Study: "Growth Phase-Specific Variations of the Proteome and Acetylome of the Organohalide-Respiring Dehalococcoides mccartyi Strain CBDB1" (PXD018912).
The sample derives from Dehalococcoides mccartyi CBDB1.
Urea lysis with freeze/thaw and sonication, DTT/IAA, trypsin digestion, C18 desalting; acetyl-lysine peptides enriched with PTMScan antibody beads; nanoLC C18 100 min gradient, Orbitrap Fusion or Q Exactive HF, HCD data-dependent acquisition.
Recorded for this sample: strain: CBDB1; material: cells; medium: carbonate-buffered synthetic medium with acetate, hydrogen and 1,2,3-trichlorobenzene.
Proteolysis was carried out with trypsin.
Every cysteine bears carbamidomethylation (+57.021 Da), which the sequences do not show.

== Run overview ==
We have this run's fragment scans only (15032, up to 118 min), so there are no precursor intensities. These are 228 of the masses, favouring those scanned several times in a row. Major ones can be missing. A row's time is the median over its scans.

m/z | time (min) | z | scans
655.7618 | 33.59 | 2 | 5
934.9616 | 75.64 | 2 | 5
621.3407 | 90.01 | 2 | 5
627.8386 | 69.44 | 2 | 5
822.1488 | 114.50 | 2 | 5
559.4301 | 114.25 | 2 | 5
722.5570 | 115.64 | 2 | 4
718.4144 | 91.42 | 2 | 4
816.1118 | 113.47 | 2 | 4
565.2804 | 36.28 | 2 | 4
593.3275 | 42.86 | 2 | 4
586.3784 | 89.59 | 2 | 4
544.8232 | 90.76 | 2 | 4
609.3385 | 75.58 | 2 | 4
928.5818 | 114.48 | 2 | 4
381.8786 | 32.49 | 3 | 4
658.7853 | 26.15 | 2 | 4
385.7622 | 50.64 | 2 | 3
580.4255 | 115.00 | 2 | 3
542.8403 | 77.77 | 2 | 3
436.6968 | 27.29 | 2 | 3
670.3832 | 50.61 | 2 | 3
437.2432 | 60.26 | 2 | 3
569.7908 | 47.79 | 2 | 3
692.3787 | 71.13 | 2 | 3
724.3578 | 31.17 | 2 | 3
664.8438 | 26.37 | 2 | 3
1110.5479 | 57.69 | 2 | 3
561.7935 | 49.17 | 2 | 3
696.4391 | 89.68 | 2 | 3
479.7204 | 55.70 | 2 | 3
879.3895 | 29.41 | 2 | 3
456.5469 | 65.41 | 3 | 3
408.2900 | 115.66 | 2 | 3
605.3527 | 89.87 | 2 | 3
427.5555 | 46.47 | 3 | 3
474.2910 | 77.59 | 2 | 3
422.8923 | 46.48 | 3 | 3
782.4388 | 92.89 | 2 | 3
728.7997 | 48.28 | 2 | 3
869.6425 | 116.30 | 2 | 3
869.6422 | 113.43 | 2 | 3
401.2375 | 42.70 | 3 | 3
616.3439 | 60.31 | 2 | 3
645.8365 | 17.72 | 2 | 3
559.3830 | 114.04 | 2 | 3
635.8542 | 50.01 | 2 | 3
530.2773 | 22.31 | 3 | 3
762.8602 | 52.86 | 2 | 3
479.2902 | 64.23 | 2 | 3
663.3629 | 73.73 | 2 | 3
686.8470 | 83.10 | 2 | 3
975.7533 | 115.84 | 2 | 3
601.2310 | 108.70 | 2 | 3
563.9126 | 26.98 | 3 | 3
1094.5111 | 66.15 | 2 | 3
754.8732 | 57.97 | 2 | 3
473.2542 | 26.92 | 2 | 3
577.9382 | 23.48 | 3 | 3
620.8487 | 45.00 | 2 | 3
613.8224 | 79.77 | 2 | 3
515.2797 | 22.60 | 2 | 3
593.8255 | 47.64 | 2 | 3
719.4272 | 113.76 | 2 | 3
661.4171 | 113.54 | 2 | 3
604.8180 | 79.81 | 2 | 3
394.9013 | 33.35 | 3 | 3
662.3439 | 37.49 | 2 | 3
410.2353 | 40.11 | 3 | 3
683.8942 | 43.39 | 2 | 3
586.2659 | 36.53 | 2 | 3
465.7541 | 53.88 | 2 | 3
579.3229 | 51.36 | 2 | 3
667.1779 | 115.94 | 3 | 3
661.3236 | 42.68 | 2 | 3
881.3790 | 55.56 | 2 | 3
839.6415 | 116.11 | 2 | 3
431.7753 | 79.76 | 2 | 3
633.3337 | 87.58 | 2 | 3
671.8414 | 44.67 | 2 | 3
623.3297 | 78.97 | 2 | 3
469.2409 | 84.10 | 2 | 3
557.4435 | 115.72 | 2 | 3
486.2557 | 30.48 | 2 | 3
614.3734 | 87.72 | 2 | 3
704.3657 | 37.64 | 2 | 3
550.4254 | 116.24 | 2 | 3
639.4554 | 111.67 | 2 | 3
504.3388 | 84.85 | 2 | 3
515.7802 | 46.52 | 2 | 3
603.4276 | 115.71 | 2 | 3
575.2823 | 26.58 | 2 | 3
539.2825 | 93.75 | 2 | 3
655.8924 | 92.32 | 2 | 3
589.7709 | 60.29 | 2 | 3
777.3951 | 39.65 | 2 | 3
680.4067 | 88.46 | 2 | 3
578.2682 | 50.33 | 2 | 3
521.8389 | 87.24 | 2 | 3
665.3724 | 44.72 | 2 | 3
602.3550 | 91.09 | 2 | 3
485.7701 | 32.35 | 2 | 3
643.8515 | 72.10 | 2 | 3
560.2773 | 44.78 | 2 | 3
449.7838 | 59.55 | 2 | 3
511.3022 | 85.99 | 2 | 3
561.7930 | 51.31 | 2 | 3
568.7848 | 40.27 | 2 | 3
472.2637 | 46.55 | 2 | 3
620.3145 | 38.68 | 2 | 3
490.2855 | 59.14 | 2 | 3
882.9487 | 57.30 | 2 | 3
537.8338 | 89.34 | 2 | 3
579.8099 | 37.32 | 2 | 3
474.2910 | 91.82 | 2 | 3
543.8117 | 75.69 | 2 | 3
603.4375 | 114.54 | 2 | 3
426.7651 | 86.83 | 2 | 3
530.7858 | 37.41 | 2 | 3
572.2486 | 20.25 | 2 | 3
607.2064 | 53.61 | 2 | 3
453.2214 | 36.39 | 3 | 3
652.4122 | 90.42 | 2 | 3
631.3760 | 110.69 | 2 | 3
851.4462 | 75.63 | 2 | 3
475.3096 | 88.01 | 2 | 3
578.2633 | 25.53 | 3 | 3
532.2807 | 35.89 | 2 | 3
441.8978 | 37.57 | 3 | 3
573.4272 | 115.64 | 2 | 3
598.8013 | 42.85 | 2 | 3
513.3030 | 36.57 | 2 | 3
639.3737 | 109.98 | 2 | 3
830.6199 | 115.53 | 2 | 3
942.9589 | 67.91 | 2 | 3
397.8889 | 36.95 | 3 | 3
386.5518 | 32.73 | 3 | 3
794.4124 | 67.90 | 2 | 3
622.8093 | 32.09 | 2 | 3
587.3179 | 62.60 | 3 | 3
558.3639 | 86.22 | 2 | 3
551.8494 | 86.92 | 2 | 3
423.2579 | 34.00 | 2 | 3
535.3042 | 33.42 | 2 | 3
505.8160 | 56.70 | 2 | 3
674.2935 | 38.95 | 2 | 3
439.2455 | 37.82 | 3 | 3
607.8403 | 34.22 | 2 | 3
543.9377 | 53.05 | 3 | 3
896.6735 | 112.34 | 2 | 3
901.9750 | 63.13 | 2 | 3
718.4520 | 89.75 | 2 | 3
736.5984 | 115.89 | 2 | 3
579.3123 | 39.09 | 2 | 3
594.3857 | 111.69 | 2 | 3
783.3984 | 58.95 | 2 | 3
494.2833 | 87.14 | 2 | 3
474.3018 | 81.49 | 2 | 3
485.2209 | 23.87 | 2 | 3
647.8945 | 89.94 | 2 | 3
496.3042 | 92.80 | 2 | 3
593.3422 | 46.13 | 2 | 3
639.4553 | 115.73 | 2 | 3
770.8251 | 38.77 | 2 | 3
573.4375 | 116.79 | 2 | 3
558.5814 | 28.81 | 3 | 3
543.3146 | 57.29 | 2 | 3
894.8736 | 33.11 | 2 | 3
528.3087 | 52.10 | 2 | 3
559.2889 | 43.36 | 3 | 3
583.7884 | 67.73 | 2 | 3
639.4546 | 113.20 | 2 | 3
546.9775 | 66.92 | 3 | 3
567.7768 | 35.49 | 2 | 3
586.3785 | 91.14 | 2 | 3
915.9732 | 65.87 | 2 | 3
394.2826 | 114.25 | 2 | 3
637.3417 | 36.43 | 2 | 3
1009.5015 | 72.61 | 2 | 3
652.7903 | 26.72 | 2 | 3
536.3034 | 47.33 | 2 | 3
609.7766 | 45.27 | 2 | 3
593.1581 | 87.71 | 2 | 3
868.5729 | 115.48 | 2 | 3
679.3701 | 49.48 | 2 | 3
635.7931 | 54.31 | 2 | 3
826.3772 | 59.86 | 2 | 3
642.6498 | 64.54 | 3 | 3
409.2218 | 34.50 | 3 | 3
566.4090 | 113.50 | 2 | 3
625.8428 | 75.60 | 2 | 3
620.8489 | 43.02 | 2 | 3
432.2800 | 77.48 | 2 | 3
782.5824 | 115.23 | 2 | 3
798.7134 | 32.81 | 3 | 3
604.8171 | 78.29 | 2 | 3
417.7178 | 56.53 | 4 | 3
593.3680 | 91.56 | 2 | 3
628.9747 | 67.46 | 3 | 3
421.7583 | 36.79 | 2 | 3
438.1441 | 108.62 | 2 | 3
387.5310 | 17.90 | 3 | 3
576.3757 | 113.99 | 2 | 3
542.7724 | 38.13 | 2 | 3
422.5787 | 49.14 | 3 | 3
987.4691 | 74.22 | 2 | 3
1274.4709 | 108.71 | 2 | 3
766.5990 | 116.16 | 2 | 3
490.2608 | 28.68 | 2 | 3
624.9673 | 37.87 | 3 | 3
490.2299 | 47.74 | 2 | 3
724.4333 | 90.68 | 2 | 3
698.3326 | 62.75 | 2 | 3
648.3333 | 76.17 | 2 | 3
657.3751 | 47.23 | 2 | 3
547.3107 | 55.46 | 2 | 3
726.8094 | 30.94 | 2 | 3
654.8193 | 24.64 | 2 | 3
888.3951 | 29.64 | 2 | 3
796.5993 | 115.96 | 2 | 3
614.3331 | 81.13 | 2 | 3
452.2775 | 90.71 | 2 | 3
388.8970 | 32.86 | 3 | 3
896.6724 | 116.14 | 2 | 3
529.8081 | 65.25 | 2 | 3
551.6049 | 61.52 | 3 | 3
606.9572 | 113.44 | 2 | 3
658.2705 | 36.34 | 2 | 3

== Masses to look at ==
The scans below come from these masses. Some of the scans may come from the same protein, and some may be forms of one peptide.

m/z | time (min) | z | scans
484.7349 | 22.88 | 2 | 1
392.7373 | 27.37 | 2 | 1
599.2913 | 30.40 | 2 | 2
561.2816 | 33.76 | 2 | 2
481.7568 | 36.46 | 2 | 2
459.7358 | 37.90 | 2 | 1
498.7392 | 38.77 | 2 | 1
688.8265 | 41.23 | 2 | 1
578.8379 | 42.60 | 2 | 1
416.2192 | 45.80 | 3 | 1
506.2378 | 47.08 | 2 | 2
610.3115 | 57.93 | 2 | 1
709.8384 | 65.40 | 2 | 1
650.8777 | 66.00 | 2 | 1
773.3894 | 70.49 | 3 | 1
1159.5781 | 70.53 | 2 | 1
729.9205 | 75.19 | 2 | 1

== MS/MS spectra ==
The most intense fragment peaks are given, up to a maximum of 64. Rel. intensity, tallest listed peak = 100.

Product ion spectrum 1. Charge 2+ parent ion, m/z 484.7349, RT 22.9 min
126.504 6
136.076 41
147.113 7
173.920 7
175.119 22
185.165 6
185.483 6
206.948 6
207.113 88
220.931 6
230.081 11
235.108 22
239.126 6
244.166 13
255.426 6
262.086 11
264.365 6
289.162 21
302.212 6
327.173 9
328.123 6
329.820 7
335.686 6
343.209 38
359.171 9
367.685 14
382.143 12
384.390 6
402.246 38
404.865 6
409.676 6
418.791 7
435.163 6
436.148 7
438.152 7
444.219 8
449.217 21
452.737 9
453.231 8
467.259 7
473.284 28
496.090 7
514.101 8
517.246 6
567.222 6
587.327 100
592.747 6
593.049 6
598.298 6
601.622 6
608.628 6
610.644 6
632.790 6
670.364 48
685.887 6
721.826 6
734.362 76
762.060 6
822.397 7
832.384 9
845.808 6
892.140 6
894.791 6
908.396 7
Peak labels: 175.119 y1 +R; 289.162 y2 +N; 402.246 y3 +L; 473.284 y4 +A; 587.327 y5 +N; 734.362 y6 +M[+15.9949]; 367.685 y6^2; 449.217 y7^2 +Y; 235.108 b2 +AY; 382.143 b3 +M[+15.9949]; 567.222 b5 +NA; 670.364 y6-CH4SO; 335.686 y6-CH4SO^2; 359.171 y6-NH3^2; 207.113 a2; 452.737 p-CH4SO^2; 262.086 internal M[+15.9949]N; 136.076 immonium Y
Shortlist:
1. AYM[+15.9949]NALNR	confident, 99%
Protein: 2-isopropylmalate synthase (leuA, A0A916KMD5)

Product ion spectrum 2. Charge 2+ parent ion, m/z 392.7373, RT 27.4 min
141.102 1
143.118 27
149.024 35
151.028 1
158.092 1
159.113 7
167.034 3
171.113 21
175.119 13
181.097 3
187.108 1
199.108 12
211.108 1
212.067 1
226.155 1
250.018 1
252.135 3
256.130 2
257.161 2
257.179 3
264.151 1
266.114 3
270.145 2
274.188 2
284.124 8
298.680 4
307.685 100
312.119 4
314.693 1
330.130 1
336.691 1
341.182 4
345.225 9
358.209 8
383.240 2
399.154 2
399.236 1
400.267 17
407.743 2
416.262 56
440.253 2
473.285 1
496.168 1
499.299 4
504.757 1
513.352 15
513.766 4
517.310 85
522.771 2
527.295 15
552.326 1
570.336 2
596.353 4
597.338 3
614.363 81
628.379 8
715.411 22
Peak labels: 175.119 y1 +R; 274.188 y2 +V; 345.225 y3 +A; 416.262 y4 +A; 517.310 y5 +T; 614.363 y6 +P; 307.685 y6^2; 171.113 b2 +GI; 440.253 b5 +PTA; 158.092 y1-NH3; 257.161 y2-NH3; 399.236 y4-NH3; 499.299 y5-H2O; 596.353 y6-H2O; 597.338 y6-NH3; 298.680 y6-H2O^2; 143.118 a2; 181.097 internal PT-H2O; 199.108 internal PT; 252.135 internal PTA-H2O; 270.145 internal PTA; 341.182 internal PTAA
Shortlist:
1. GIPTAAVR	confident, 99%
Protein: 2-isopropylmalate synthase (leuA, A0A916KMD5)

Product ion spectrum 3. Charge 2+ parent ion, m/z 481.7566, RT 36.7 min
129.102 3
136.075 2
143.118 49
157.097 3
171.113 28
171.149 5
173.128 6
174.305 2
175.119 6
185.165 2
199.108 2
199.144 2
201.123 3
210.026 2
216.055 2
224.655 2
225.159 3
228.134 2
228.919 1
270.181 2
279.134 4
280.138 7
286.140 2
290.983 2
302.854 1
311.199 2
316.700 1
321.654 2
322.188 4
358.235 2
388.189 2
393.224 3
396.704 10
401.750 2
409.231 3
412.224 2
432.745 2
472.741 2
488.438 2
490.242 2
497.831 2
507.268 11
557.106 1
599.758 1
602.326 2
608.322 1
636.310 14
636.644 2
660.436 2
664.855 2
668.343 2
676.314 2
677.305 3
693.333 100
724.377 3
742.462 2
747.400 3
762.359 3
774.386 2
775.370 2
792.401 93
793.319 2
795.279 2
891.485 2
Peak labels: 175.119 y1 +R; 322.188 y2 +F; 393.224 y3 +A; 507.268 y4 +N; 636.310 y5 +E; 693.333 y6 +G; 792.401 y7 +V; 396.704 y7^2; 171.113 b2 +AV; 270.181 b3 +V; 490.242 y4-NH3; 774.386 y7-H2O; 775.370 y7-NH3; 388.189 y7-NH3^2; 143.118 a2; 129.102 internal VG-CO; 157.097 internal VG; 171.149 internal VV-CO; 199.144 internal VV; 286.140 internal VGE
Shortlist:
1. AVVGENAFR	confident, 99%
Protein: 2-isopropylmalate synthase (leuA, A0A916KMD5)

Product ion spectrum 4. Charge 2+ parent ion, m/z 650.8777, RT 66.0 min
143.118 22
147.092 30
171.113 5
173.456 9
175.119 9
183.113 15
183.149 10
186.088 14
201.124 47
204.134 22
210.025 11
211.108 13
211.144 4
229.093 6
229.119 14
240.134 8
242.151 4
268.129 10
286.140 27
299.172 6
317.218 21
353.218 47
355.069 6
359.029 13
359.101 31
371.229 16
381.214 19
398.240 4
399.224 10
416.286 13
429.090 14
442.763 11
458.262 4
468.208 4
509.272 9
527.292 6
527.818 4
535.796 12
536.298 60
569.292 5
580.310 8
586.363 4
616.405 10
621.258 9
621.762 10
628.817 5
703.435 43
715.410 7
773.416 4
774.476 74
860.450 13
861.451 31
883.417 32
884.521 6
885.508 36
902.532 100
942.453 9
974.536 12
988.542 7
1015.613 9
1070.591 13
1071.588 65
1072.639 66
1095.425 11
Peak labels: 204.134 y2 +GK; 317.218 y3 +L; 416.286 y4 +V; 616.405 y6 +SL; 703.435 y7 +S; 774.476 y8 +A; 902.532 y9 +Q; 1015.613 y10 +I; 1072.639 y11 +G; 586.363 y12^2 +V; 229.119 b2 +EV; 286.140 b3 +G; 399.224 b4 +I; 884.521 y9-H2O; 885.508 y9-NH3; 442.763 y9-H2O^2; 527.818 y11-H2O^2; 211.108 b2-H2O; 268.129 b3-H2O; 381.214 b4-H2O; 509.272 b5-H2O; 580.310 b6-H2O; 201.124 a2; 371.229 a4; 143.118 internal GI-CO; 171.113 internal GI; 242.151 internal IQ; 299.172 internal GIQ; 398.240 internal VGIQ
Shortlist:
1. EVGIQASSLVLGK	confident, 99%
Protein: 2-isopropylmalate synthase (leuA, A0A916KMD5)

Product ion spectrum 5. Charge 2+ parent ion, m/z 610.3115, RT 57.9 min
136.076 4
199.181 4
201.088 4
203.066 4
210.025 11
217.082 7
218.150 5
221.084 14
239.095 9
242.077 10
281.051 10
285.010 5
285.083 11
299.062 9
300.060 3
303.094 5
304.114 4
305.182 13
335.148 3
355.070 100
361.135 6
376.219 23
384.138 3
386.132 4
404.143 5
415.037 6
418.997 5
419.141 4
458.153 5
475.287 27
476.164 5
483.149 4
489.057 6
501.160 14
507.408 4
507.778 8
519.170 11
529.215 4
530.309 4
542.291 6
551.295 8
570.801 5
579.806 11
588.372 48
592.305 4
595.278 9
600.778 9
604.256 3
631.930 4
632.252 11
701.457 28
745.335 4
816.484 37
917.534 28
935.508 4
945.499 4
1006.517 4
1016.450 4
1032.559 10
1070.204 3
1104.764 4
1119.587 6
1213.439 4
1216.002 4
Peak labels: 218.150 y2 +AK; 305.182 y3 +S; 376.219 y4 +A; 475.287 y5 +V; 588.372 y6 +I; 701.457 y7 +I; 816.484 y8 +D; 917.534 y9 +T; 1032.559 y10 +D; 1119.587 y11 +S; 303.094 b3 +[+43.0058]-GSD; 404.143 b4 +T; 519.170 b5 +D; 632.252 b6 +I; 745.335 b7 +I; 507.778 y10-H2O^2; 551.295 y11-H2O^2; 285.083 b3-H2O; 386.132 b4-H2O; 501.160 b5-H2O; 604.256 a6; 203.066 internal SD; 217.082 internal DT; 304.114 internal SDT; 419.141 internal SDTD
Shortlist:
1. [+43.0058]-GSDTDIIVASAK	probable, 90%
Protein: 2-isopropylmalate synthase (leuA, A0A916KMD5)

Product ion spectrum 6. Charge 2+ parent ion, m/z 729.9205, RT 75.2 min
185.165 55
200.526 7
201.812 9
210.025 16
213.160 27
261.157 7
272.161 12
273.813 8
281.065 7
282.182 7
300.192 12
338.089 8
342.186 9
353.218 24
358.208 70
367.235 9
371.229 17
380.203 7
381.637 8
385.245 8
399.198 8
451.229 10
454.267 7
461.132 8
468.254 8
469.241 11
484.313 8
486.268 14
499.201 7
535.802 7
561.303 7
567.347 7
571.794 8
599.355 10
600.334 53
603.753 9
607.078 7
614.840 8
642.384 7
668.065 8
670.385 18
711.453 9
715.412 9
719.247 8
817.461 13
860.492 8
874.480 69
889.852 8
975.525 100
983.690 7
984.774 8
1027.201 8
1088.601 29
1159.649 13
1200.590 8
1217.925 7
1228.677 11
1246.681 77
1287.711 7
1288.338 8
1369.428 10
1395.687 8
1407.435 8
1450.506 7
Peak labels: 261.157 y2 +NK; 358.208 y3 +P; 486.268 y4 +Q; 599.355 y5 +I; 670.385 y6 +A; 817.461 y7 +F; 874.480 y8 +G; 975.525 y9 +T; 1088.601 y10 +L; 1159.649 y11 +A; 1246.681 y12 +S; 213.160 b2 +LV; 300.192 b3 +S; 371.229 b4 +A; 484.313 b5 +L; 642.384 b7 +TG; 860.492 b9 +FA; 468.254 y4-H2O; 469.241 y4-NH3; 535.802 y10-H2O^2; 1228.677 y12-H2O; 614.840 y12-H2O^2; 282.182 b3-H2O; 353.218 b4-H2O; 567.347 b6-H2O; 185.165 a2; 272.161 internal SAL
Shortlist:
1. LVSALTGFAIQPNK	confident, 99%
Protein: 2-isopropylmalate synthase (leuA, A0A916KMD5)

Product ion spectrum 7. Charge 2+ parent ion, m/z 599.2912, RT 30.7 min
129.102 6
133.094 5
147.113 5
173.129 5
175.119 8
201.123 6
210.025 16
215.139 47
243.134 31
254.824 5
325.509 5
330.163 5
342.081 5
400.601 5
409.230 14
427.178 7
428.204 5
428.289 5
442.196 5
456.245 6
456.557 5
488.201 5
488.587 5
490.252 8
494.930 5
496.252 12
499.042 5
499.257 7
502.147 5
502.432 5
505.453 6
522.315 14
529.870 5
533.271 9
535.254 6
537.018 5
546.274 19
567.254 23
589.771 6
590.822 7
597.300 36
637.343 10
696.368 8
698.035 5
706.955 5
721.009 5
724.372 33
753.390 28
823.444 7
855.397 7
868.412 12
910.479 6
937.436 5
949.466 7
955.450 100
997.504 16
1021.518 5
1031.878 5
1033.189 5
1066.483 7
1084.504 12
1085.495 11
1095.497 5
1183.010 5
Peak labels: 175.119 y1 +R; 496.252 y4 +YTG; 597.300 y5 +T; 696.368 y6 +V; 753.390 y7 +G; 868.412 y8 +D; 955.450 y9 +S; 243.134 b2 +IE; 330.163 b3 +S; 937.436 y9-H2O; 1066.483 y10-H2O; 215.139 a2; 173.129 internal VT-CO; 201.123 internal VT
Shortlist:
1. IESDGVTYTGR	confident, 99%
Protein: 2-isopropylmalate synthase (leuA, A0A916KMD5)

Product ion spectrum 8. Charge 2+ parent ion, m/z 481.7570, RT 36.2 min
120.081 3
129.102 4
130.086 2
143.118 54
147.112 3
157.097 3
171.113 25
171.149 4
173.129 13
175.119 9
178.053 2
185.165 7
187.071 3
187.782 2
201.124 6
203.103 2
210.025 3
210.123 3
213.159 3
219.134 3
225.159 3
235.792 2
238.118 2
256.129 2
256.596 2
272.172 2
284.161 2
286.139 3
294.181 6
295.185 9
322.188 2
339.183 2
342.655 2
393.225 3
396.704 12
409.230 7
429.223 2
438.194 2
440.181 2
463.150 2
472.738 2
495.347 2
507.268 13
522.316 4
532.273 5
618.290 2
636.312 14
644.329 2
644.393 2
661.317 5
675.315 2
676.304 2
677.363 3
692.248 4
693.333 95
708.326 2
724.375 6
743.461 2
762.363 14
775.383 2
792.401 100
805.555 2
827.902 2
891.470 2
The same precursor as scan 3. Shared peaks include that scan's y1, y2, y3, y4, y5, y6, y7 and y7^2.
Peak labels: 175.119 y1 +R; 322.188 y2 +F; 393.225 y3 +A; 507.268 y4 +N; 636.312 y5 +E; 693.333 y6 +G; 792.401 y7 +V; 396.704 y7^2; 891.470 y8 +V; 171.113 b2 +AV; 675.315 y6-H2O; 676.304 y6-NH3; 143.118 a2; 129.102 internal VG-CO; 157.097 internal VG; 187.071 internal GE; 286.139 internal VGE; 120.081 immonium F
Shortlist:
1. AVVGENAFR	confident, 99%
Protein: 2-isopropylmalate synthase (leuA, A0A916KMD5)

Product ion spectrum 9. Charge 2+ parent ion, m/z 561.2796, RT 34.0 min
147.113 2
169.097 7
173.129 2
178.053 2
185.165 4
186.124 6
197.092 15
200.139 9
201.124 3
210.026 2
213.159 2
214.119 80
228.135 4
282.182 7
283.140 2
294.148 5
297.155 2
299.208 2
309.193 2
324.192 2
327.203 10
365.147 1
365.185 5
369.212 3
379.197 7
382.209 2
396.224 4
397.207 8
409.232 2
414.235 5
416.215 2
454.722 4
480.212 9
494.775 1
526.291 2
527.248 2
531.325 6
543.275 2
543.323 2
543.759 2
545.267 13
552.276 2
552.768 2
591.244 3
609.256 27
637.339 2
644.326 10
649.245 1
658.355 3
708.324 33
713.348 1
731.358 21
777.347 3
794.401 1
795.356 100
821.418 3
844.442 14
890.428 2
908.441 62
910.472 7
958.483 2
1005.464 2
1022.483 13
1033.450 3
Peak labels: 147.113 y1 +K; 294.148 y2 +M[+15.9949]; 365.185 y3 +A; 480.212 y4 +D; 609.256 y5 +E; 708.324 y6 +V; 795.356 y7 +S; 908.441 y8 +I; 454.722 y8^2; 1022.483 y9 +N; 214.119 b2 +VN; 327.203 b3 +I; 414.235 b4 +S; 416.215 y4-CH4SO; 591.244 y5-H2O; 644.326 y6-CH4SO; 731.358 y7-CH4SO; 777.347 y7-H2O; 844.442 y8-CH4SO; 890.428 y8-H2O; 958.483 y9-CH4SO; 1005.464 y9-NH3; 197.092 b2-NH3; 309.193 b3-H2O; 396.224 b4-H2O; 397.207 b4-NH3; 186.124 a2; 299.208 a3; 552.276 p-H2O^2; 552.768 p-NH3^2; 173.129 internal IS-CO; 200.139 internal NI-CO; 201.124 internal IS; 228.135 internal NI
Shortlist:
1. VNISVEDAM[+15.9949]K	confident, 99%
Protein: Transporter (cbdbA953, A0A916KMK7)

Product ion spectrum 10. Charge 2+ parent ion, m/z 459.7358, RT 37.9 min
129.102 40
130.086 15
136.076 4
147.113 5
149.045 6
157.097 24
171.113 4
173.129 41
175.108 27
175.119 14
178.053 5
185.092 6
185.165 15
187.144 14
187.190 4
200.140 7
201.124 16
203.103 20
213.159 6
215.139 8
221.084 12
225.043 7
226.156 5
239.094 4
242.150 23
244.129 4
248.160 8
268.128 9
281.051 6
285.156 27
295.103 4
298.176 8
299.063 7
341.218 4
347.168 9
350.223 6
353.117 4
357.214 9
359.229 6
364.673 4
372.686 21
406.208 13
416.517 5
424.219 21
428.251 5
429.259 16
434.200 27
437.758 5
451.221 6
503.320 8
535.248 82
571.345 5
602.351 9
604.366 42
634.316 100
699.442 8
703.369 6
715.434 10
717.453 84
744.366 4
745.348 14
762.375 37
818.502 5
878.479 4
Peak labels: 175.119 y1 +R; 347.168 y3 +GD; 434.200 y4 +S; 535.248 y5 +T; 268.128 y5^2; 634.316 y6 +V; 762.375 y7 +Q; 157.097 b1 +[+43.0058]-I; 285.156 b2 +Q; 745.348 y7-NH3; 372.686 y7-H2O^2; 129.102 a1; 451.221 p-NH3^2; 173.129 internal VT-CO; 201.124 internal VT
Shortlist:
1. [+43.0058]-IQVTSGDR	probable, 90%
Protein: 2-isopropylmalate synthase (leuA, A0A916KMD5)

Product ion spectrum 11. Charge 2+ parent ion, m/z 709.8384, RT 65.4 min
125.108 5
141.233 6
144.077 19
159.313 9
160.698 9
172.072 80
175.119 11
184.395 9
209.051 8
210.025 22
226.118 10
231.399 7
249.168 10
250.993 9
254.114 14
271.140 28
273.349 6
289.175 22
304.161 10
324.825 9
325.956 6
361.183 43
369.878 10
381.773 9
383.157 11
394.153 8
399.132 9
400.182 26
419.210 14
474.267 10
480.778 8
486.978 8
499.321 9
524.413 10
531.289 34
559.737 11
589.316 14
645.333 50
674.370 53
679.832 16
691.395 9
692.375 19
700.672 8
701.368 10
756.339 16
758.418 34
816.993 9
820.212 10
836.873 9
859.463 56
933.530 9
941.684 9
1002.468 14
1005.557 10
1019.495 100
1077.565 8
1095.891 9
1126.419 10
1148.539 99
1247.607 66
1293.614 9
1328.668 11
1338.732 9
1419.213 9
Peak labels: 175.119 y1 +R; 304.161 y2 +E; 361.183 y3 +G; 474.267 y4 +I; 531.289 y5 +G; 645.333 y6 +N; 758.418 y7 +L; 859.463 y8 +T; 1019.495 y9 +C; 1148.539 y10 +E; 1247.607 y11 +V; 172.072 b1 +[+43.0058]-Q; 271.140 b2 +V; 400.182 b3 +E; 1002.468 y9-NH3; 254.114 b2-NH3; 383.157 b3-NH3; 756.339 b6-H2O; 144.077 a1
Shortlist:
1. [+43.0058]-QVECTLNGIGER	probable, 90%
Protein: 2-isopropylmalate synthase (leuA, A0A916KMD5)

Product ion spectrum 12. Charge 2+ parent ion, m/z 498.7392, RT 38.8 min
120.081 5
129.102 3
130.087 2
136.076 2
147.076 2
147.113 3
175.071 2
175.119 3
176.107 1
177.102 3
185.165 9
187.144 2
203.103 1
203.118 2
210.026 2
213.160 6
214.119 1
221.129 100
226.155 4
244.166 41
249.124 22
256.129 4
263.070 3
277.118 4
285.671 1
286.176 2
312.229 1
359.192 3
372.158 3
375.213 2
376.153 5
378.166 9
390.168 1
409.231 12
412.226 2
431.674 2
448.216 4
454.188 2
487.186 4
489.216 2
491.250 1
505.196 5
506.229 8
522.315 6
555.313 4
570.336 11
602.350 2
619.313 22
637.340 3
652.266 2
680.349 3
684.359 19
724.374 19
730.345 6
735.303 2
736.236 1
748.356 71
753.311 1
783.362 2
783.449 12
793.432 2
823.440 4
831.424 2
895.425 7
Peak labels: 147.113 y1 +K; 244.166 y2 +P; 359.192 y3 +D; 506.229 y4 +M[+15.9949]; 619.313 y5 +I; 748.356 y6 +E; 895.425 y7 +F; 448.216 y7^2; 249.124 b2 +TF; 378.166 b3 +E; 491.250 b4 +I; 753.311 b6 +M[+15.9949]D; 129.102 y1-H2O; 130.087 y1-NH3; 226.155 y2-H2O; 555.313 y5-CH4SO; 684.359 y6-CH4SO; 730.345 y6-H2O; 831.424 y7-CH4SO; 735.303 b6-H2O; 221.129 a2; 263.070 internal M[+15.9949]D; 277.118 internal FE; 372.158 internal EIM[+15.9949]-H2O; 376.153 internal IM[+15.9949]D; 390.168 internal EIM[+15.9949]; 505.196 internal EIM[+15.9949]D; 120.081 immonium F
Shortlist:
1. TFEIM[+15.9949]DPK	confident, 99%
Protein: 2-isopropylmalate synthase (leuA, A0A916KMD5)

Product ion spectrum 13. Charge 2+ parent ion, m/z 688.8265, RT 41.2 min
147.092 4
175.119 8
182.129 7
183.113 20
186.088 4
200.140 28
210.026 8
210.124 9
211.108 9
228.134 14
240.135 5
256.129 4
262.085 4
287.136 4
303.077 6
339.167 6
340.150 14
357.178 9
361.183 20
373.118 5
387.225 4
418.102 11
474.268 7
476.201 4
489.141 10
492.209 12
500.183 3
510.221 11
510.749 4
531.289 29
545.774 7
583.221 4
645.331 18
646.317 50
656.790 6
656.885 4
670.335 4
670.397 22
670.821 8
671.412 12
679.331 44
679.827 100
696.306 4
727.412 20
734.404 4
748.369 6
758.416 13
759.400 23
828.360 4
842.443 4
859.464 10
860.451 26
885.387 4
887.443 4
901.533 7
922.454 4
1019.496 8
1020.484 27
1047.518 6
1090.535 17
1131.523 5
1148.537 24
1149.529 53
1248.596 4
Relative to scan 11, the neutral mass is about 42.02 Da lighter. The peaks in common include that scan's y1, y3, y4 and y5.
Peak labels: 175.119 y1 +R; 361.183 y3 +GE; 474.268 y4 +I; 531.289 y5 +G; 646.317 y6 +N[+0.9840]; 759.400 y7 +L; 860.451 y8 +T; 1020.484 y9 +C; 510.749 y9^2; 1149.529 y10 +E; 1248.596 y11 +V; 228.134 b2 +QV; 357.178 b3 +E; 287.136 y2-NH3; 842.443 y8-H2O; 1131.523 y10-H2O; 210.124 b2-H2O; 211.108 b2-NH3; 339.167 b3-H2O; 340.150 b3-NH3; 500.183 b4-NH3; 828.360 b7-H2O; 885.387 b8-H2O; 200.140 a2; 679.827 p-H2O^2; 262.085 internal CT
Shortlist:
1. QVECTLN[+0.9840]GIGER	confident, 98%
Protein: 2-isopropylmalate synthase (leuA, A0A916KMD5)

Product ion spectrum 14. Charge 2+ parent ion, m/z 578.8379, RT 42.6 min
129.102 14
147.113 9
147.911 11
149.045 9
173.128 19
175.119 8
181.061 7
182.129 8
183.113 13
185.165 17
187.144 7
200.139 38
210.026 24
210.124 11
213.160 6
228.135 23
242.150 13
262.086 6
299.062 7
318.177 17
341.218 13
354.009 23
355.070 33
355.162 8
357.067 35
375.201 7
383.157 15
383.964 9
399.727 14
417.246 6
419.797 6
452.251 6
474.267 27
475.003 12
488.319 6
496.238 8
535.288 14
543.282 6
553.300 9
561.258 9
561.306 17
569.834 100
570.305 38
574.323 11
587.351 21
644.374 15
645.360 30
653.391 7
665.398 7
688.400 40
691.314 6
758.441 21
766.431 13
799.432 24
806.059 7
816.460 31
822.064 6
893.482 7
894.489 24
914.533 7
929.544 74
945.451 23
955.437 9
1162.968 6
Peak labels: 147.113 y1 +K; 318.177 y3 +GN; 417.246 y4 +V; 474.267 y5 +G; 587.351 y6 +L; 688.400 y7 +T; 816.460 y8 +Q; 929.544 y9 +I; 228.135 b2 +QV; 341.218 b3 +I; 129.102 y1-H2O; 799.432 y8-NH3; 399.727 y8-H2O^2; 210.124 b2-H2O; 452.251 b4-NH3; 553.300 b5-NH3; 665.398 b6-H2O; 200.139 a2; 569.834 p-H2O^2; 185.165 internal VI-CO; 213.160 internal VI; 242.150 internal IQ
Shortlist:
1. QVIQTLGVGNK	confident, 99%
Protein: Transporter (cbdbA953, A0A916KMK7)

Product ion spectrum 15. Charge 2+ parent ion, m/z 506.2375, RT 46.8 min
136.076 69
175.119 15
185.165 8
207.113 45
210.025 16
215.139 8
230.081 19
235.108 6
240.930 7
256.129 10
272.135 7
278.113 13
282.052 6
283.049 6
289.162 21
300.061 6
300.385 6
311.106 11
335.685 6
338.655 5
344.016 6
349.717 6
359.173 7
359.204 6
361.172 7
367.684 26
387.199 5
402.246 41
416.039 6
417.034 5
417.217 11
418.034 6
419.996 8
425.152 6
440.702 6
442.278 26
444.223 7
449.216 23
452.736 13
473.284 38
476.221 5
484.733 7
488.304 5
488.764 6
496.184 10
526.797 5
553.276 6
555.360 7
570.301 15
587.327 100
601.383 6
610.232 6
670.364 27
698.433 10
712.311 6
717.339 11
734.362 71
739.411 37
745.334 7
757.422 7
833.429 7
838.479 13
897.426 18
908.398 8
Relative to scan 1, this peptide measures about 43.01 Da heavier. The peaks in common include scan 1's y1, y2, y3, y4, y5, y6, y6^2 and y7^2. Moved by the same mass: that scan's b2 to 278.113, b3 to 425.152, b5 to 610.232.
Peak labels: 175.119 y1 +R; 289.162 y2 +N; 402.246 y3 +L; 473.284 y4 +A; 587.327 y5 +N; 734.362 y6 +M[+15.9949]; 367.684 y6^2; 897.426 y7 +Y; 449.216 y7^2; 278.113 b2 +[+43.0058]-AY; 425.152 b3 +M[+15.9949]; 610.232 b5 +NA; 272.135 y2-NH3; 570.301 y5-NH3; 670.364 y6-CH4SO; 717.339 y6-NH3; 335.685 y6-CH4SO^2; 359.173 y6-NH3^2; 833.429 y7-CH4SO; 417.217 y7-CH4SO^2; 440.702 y7-NH3^2; 311.106 internal YM[+15.9949]; 496.184 internal YM[+15.9949]NA; 136.076 immonium Y
Shortlist:
1. [+43.0058]-AYM[+15.9949]NALNR	probable, 90%
Protein: 2-isopropylmalate synthase (leuA, A0A916KMD5)

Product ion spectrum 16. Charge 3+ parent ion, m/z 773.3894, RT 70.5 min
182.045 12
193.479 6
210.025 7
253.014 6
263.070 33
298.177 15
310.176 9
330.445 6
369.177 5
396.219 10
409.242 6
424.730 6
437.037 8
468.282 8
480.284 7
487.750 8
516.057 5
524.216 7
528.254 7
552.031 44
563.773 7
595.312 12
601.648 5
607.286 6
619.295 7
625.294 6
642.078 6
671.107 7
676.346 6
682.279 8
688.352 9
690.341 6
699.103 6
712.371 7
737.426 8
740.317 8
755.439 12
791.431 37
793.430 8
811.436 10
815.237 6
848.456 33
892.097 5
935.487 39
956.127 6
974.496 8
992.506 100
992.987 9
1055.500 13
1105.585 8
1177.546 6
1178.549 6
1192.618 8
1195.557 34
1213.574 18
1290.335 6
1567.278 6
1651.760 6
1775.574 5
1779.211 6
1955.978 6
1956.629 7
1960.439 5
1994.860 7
Peak labels: 310.176 y2 +YK; 409.242 y3 +V; 480.284 y4 +A; 595.312 y5 +D; 791.431 y7 +PV; 396.219 y7^2; 848.456 y8 +G; 424.730 y8^2; 935.487 y9 +S; 992.506 y10 +G; 1105.585 y11 +L; 1192.618 y12 +S; 712.371 b8; 811.436 b9 +V; 1055.500 b11 +ED; 1213.574 b13 +AS; 974.496 y10-H2O; 487.750 y10-H2O^2; 992.987 y21-H2O^2; 298.177 b3-H2O; 793.430 b9-H2O; 1195.557 b13-H2O; 369.177 internal GPVD
Shortlist:
1. LTTPNGGAVEDASLGSGPVDAVYK	confident, 99%
Protein: 2-isopropylmalate synthase (leuA, A0A916KMD5)

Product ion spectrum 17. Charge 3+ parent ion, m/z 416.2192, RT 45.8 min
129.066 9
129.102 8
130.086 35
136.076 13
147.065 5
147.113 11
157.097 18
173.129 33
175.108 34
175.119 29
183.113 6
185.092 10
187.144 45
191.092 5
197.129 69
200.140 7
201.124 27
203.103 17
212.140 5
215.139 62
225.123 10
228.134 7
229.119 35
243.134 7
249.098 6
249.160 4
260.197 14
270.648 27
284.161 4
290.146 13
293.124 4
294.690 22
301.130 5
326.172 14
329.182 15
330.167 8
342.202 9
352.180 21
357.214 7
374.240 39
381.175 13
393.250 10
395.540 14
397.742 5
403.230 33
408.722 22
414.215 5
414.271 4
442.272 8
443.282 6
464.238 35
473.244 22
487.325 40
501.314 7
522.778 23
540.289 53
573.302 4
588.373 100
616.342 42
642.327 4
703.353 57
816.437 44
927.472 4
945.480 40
Peak labels: 175.119 y1 +R; 290.146 y2 +D; 403.230 y3 +L; 540.289 y4 +H; 270.648 y4^2; 703.353 y5 +Y; 352.180 y5^2; 816.437 y6 +L; 408.722 y6^2; 945.480 y7 +E; 473.244 y7^2; 522.778 y8^2 +V; 573.302 y9^2 +T; 203.103 b2 +TT; 927.472 y7-H2O; 464.238 y7-H2O^2; 185.092 b2-H2O; 284.161 b3-H2O; 175.108 a2; 330.167 internal TVE; 342.202 internal VEL; 414.215 internal LYH; 136.076 immonium Y
Shortlist:
1. TTVELYHLDR	confident, 99%
Protein: 2-isopropylmalate synthase (leuA, A0A916KMD5)

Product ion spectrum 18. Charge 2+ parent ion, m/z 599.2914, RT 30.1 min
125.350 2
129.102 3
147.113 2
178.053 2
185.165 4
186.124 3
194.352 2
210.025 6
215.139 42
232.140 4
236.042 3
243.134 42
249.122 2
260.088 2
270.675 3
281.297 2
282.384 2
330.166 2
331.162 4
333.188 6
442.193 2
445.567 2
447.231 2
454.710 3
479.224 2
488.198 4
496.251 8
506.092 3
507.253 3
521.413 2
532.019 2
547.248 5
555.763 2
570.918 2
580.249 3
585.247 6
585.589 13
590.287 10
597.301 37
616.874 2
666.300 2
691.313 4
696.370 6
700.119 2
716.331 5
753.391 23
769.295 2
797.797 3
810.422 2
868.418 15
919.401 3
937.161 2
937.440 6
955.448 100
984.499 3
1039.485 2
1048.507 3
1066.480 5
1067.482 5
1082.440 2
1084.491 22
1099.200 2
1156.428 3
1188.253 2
The same precursor as scan 7. Shared peaks include that scan's b2, b3, y4, y5, y6, y7, y8 and y9.
Peak labels: 232.140 y2 +GR; 333.188 y3 +T; 496.251 y4 +Y; 597.301 y5 +T; 696.370 y6 +V; 753.391 y7 +G; 868.418 y8 +D; 955.448 y9 +S; 1084.491 y10 +E; 243.134 b2 +IE; 330.166 b3 +S; 479.224 y4-NH3; 937.440 y9-H2O; 1066.480 y10-H2O; 215.139 a2; 590.287 p-H2O^2; 260.088 internal SDG; 1067.482 y10-H2O 13C
Shortlist:
1. IESDGVTYTGR	confident, 99%
Protein: 2-isopropylmalate synthase (leuA, A0A916KMD5)

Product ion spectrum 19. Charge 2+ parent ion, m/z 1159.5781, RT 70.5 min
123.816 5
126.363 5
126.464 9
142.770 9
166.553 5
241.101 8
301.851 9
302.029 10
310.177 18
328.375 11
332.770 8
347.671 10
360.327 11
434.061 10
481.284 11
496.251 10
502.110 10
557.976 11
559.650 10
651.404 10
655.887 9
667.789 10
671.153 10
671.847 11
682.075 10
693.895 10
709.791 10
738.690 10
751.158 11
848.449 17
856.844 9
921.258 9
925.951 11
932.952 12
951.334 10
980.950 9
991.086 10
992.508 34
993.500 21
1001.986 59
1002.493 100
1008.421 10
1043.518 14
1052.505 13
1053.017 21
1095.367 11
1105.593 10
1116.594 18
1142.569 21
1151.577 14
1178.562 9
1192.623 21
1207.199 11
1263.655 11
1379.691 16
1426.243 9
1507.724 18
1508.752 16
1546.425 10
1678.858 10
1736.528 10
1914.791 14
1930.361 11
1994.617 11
Same neutral mass as scan 16, at another charge and at about the same time. Shared peaks include scan 16's y2, y8, y10, y11 and y12.
Peak labels: 310.177 y2 +YK; 848.449 y8; 992.508 y10 +GS; 1105.593 y11 +L; 1192.623 y12 +S; 1263.655 y13 +A; 1507.724 y15 +ED; 1001.986 y21^2; 1052.505 y22^2 +T; 1043.518 y22-H2O^2; 496.251 internal PNGGAV; 1002.493 y21^2 13C
Shortlist:
1. LTTPNGGAVEDASLGSGPVDAVYK	probable, 90%
Protein: 2-isopropylmalate synthase (leuA, A0A916KMD5)

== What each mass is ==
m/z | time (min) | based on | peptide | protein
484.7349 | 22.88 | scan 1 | AYM[+15.9949]NALNR | leuA
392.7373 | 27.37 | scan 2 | GIPTAAVR | leuA
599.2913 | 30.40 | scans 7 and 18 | IESDGVTYTGR | leuA
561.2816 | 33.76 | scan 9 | VNISVEDAM[+15.9949]K | cbdbA953
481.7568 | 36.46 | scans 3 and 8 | AVVGENAFR | leuA
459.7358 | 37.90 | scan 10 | [+43.0058]-IQVTSGDR | leuA
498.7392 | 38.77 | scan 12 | TFEIM[+15.9949]DPK | leuA
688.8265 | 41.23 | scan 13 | QVECTLN[+0.9840]GIGER | leuA
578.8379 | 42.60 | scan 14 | QVIQTLGVGNK | cbdbA953
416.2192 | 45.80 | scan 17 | TTVELYHLDR | leuA
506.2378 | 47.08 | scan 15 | [+43.0058]-AYM[+15.9949]NALNR | leuA
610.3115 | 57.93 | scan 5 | [+43.0058]-GSDTDIIVASAK | leuA
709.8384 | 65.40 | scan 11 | [+43.0058]-QVECTLNGIGER | leuA
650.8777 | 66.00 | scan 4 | EVGIQASSLVLGK | leuA
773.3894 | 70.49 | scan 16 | LTTPNGGAVEDASLGSGPVDAVYK | leuA
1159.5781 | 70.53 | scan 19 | LTTPNGGAVEDASLGSGPVDAVYK | leuA
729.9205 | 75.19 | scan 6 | LVSALTGFAIQPNK | leuA

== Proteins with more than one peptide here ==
- Scans 1, 2, 3, 4, 5, 6, 7, 8, 10, 11, 12, 13, 15, 16, 17, 18 and 19: 12 peptides of 2-isopropylmalate synthase (leuA, A0A916KMD5). These scans cover residues 223-234, 271-293, 309-329, 384-433 and 467-497 of its 505 residues.
- Scans 9 and 14: 2 peptides of Transporter (cbdbA953, A0A916KMK7). These scans cover residues 106-116 and 177-186 of its 214 residues.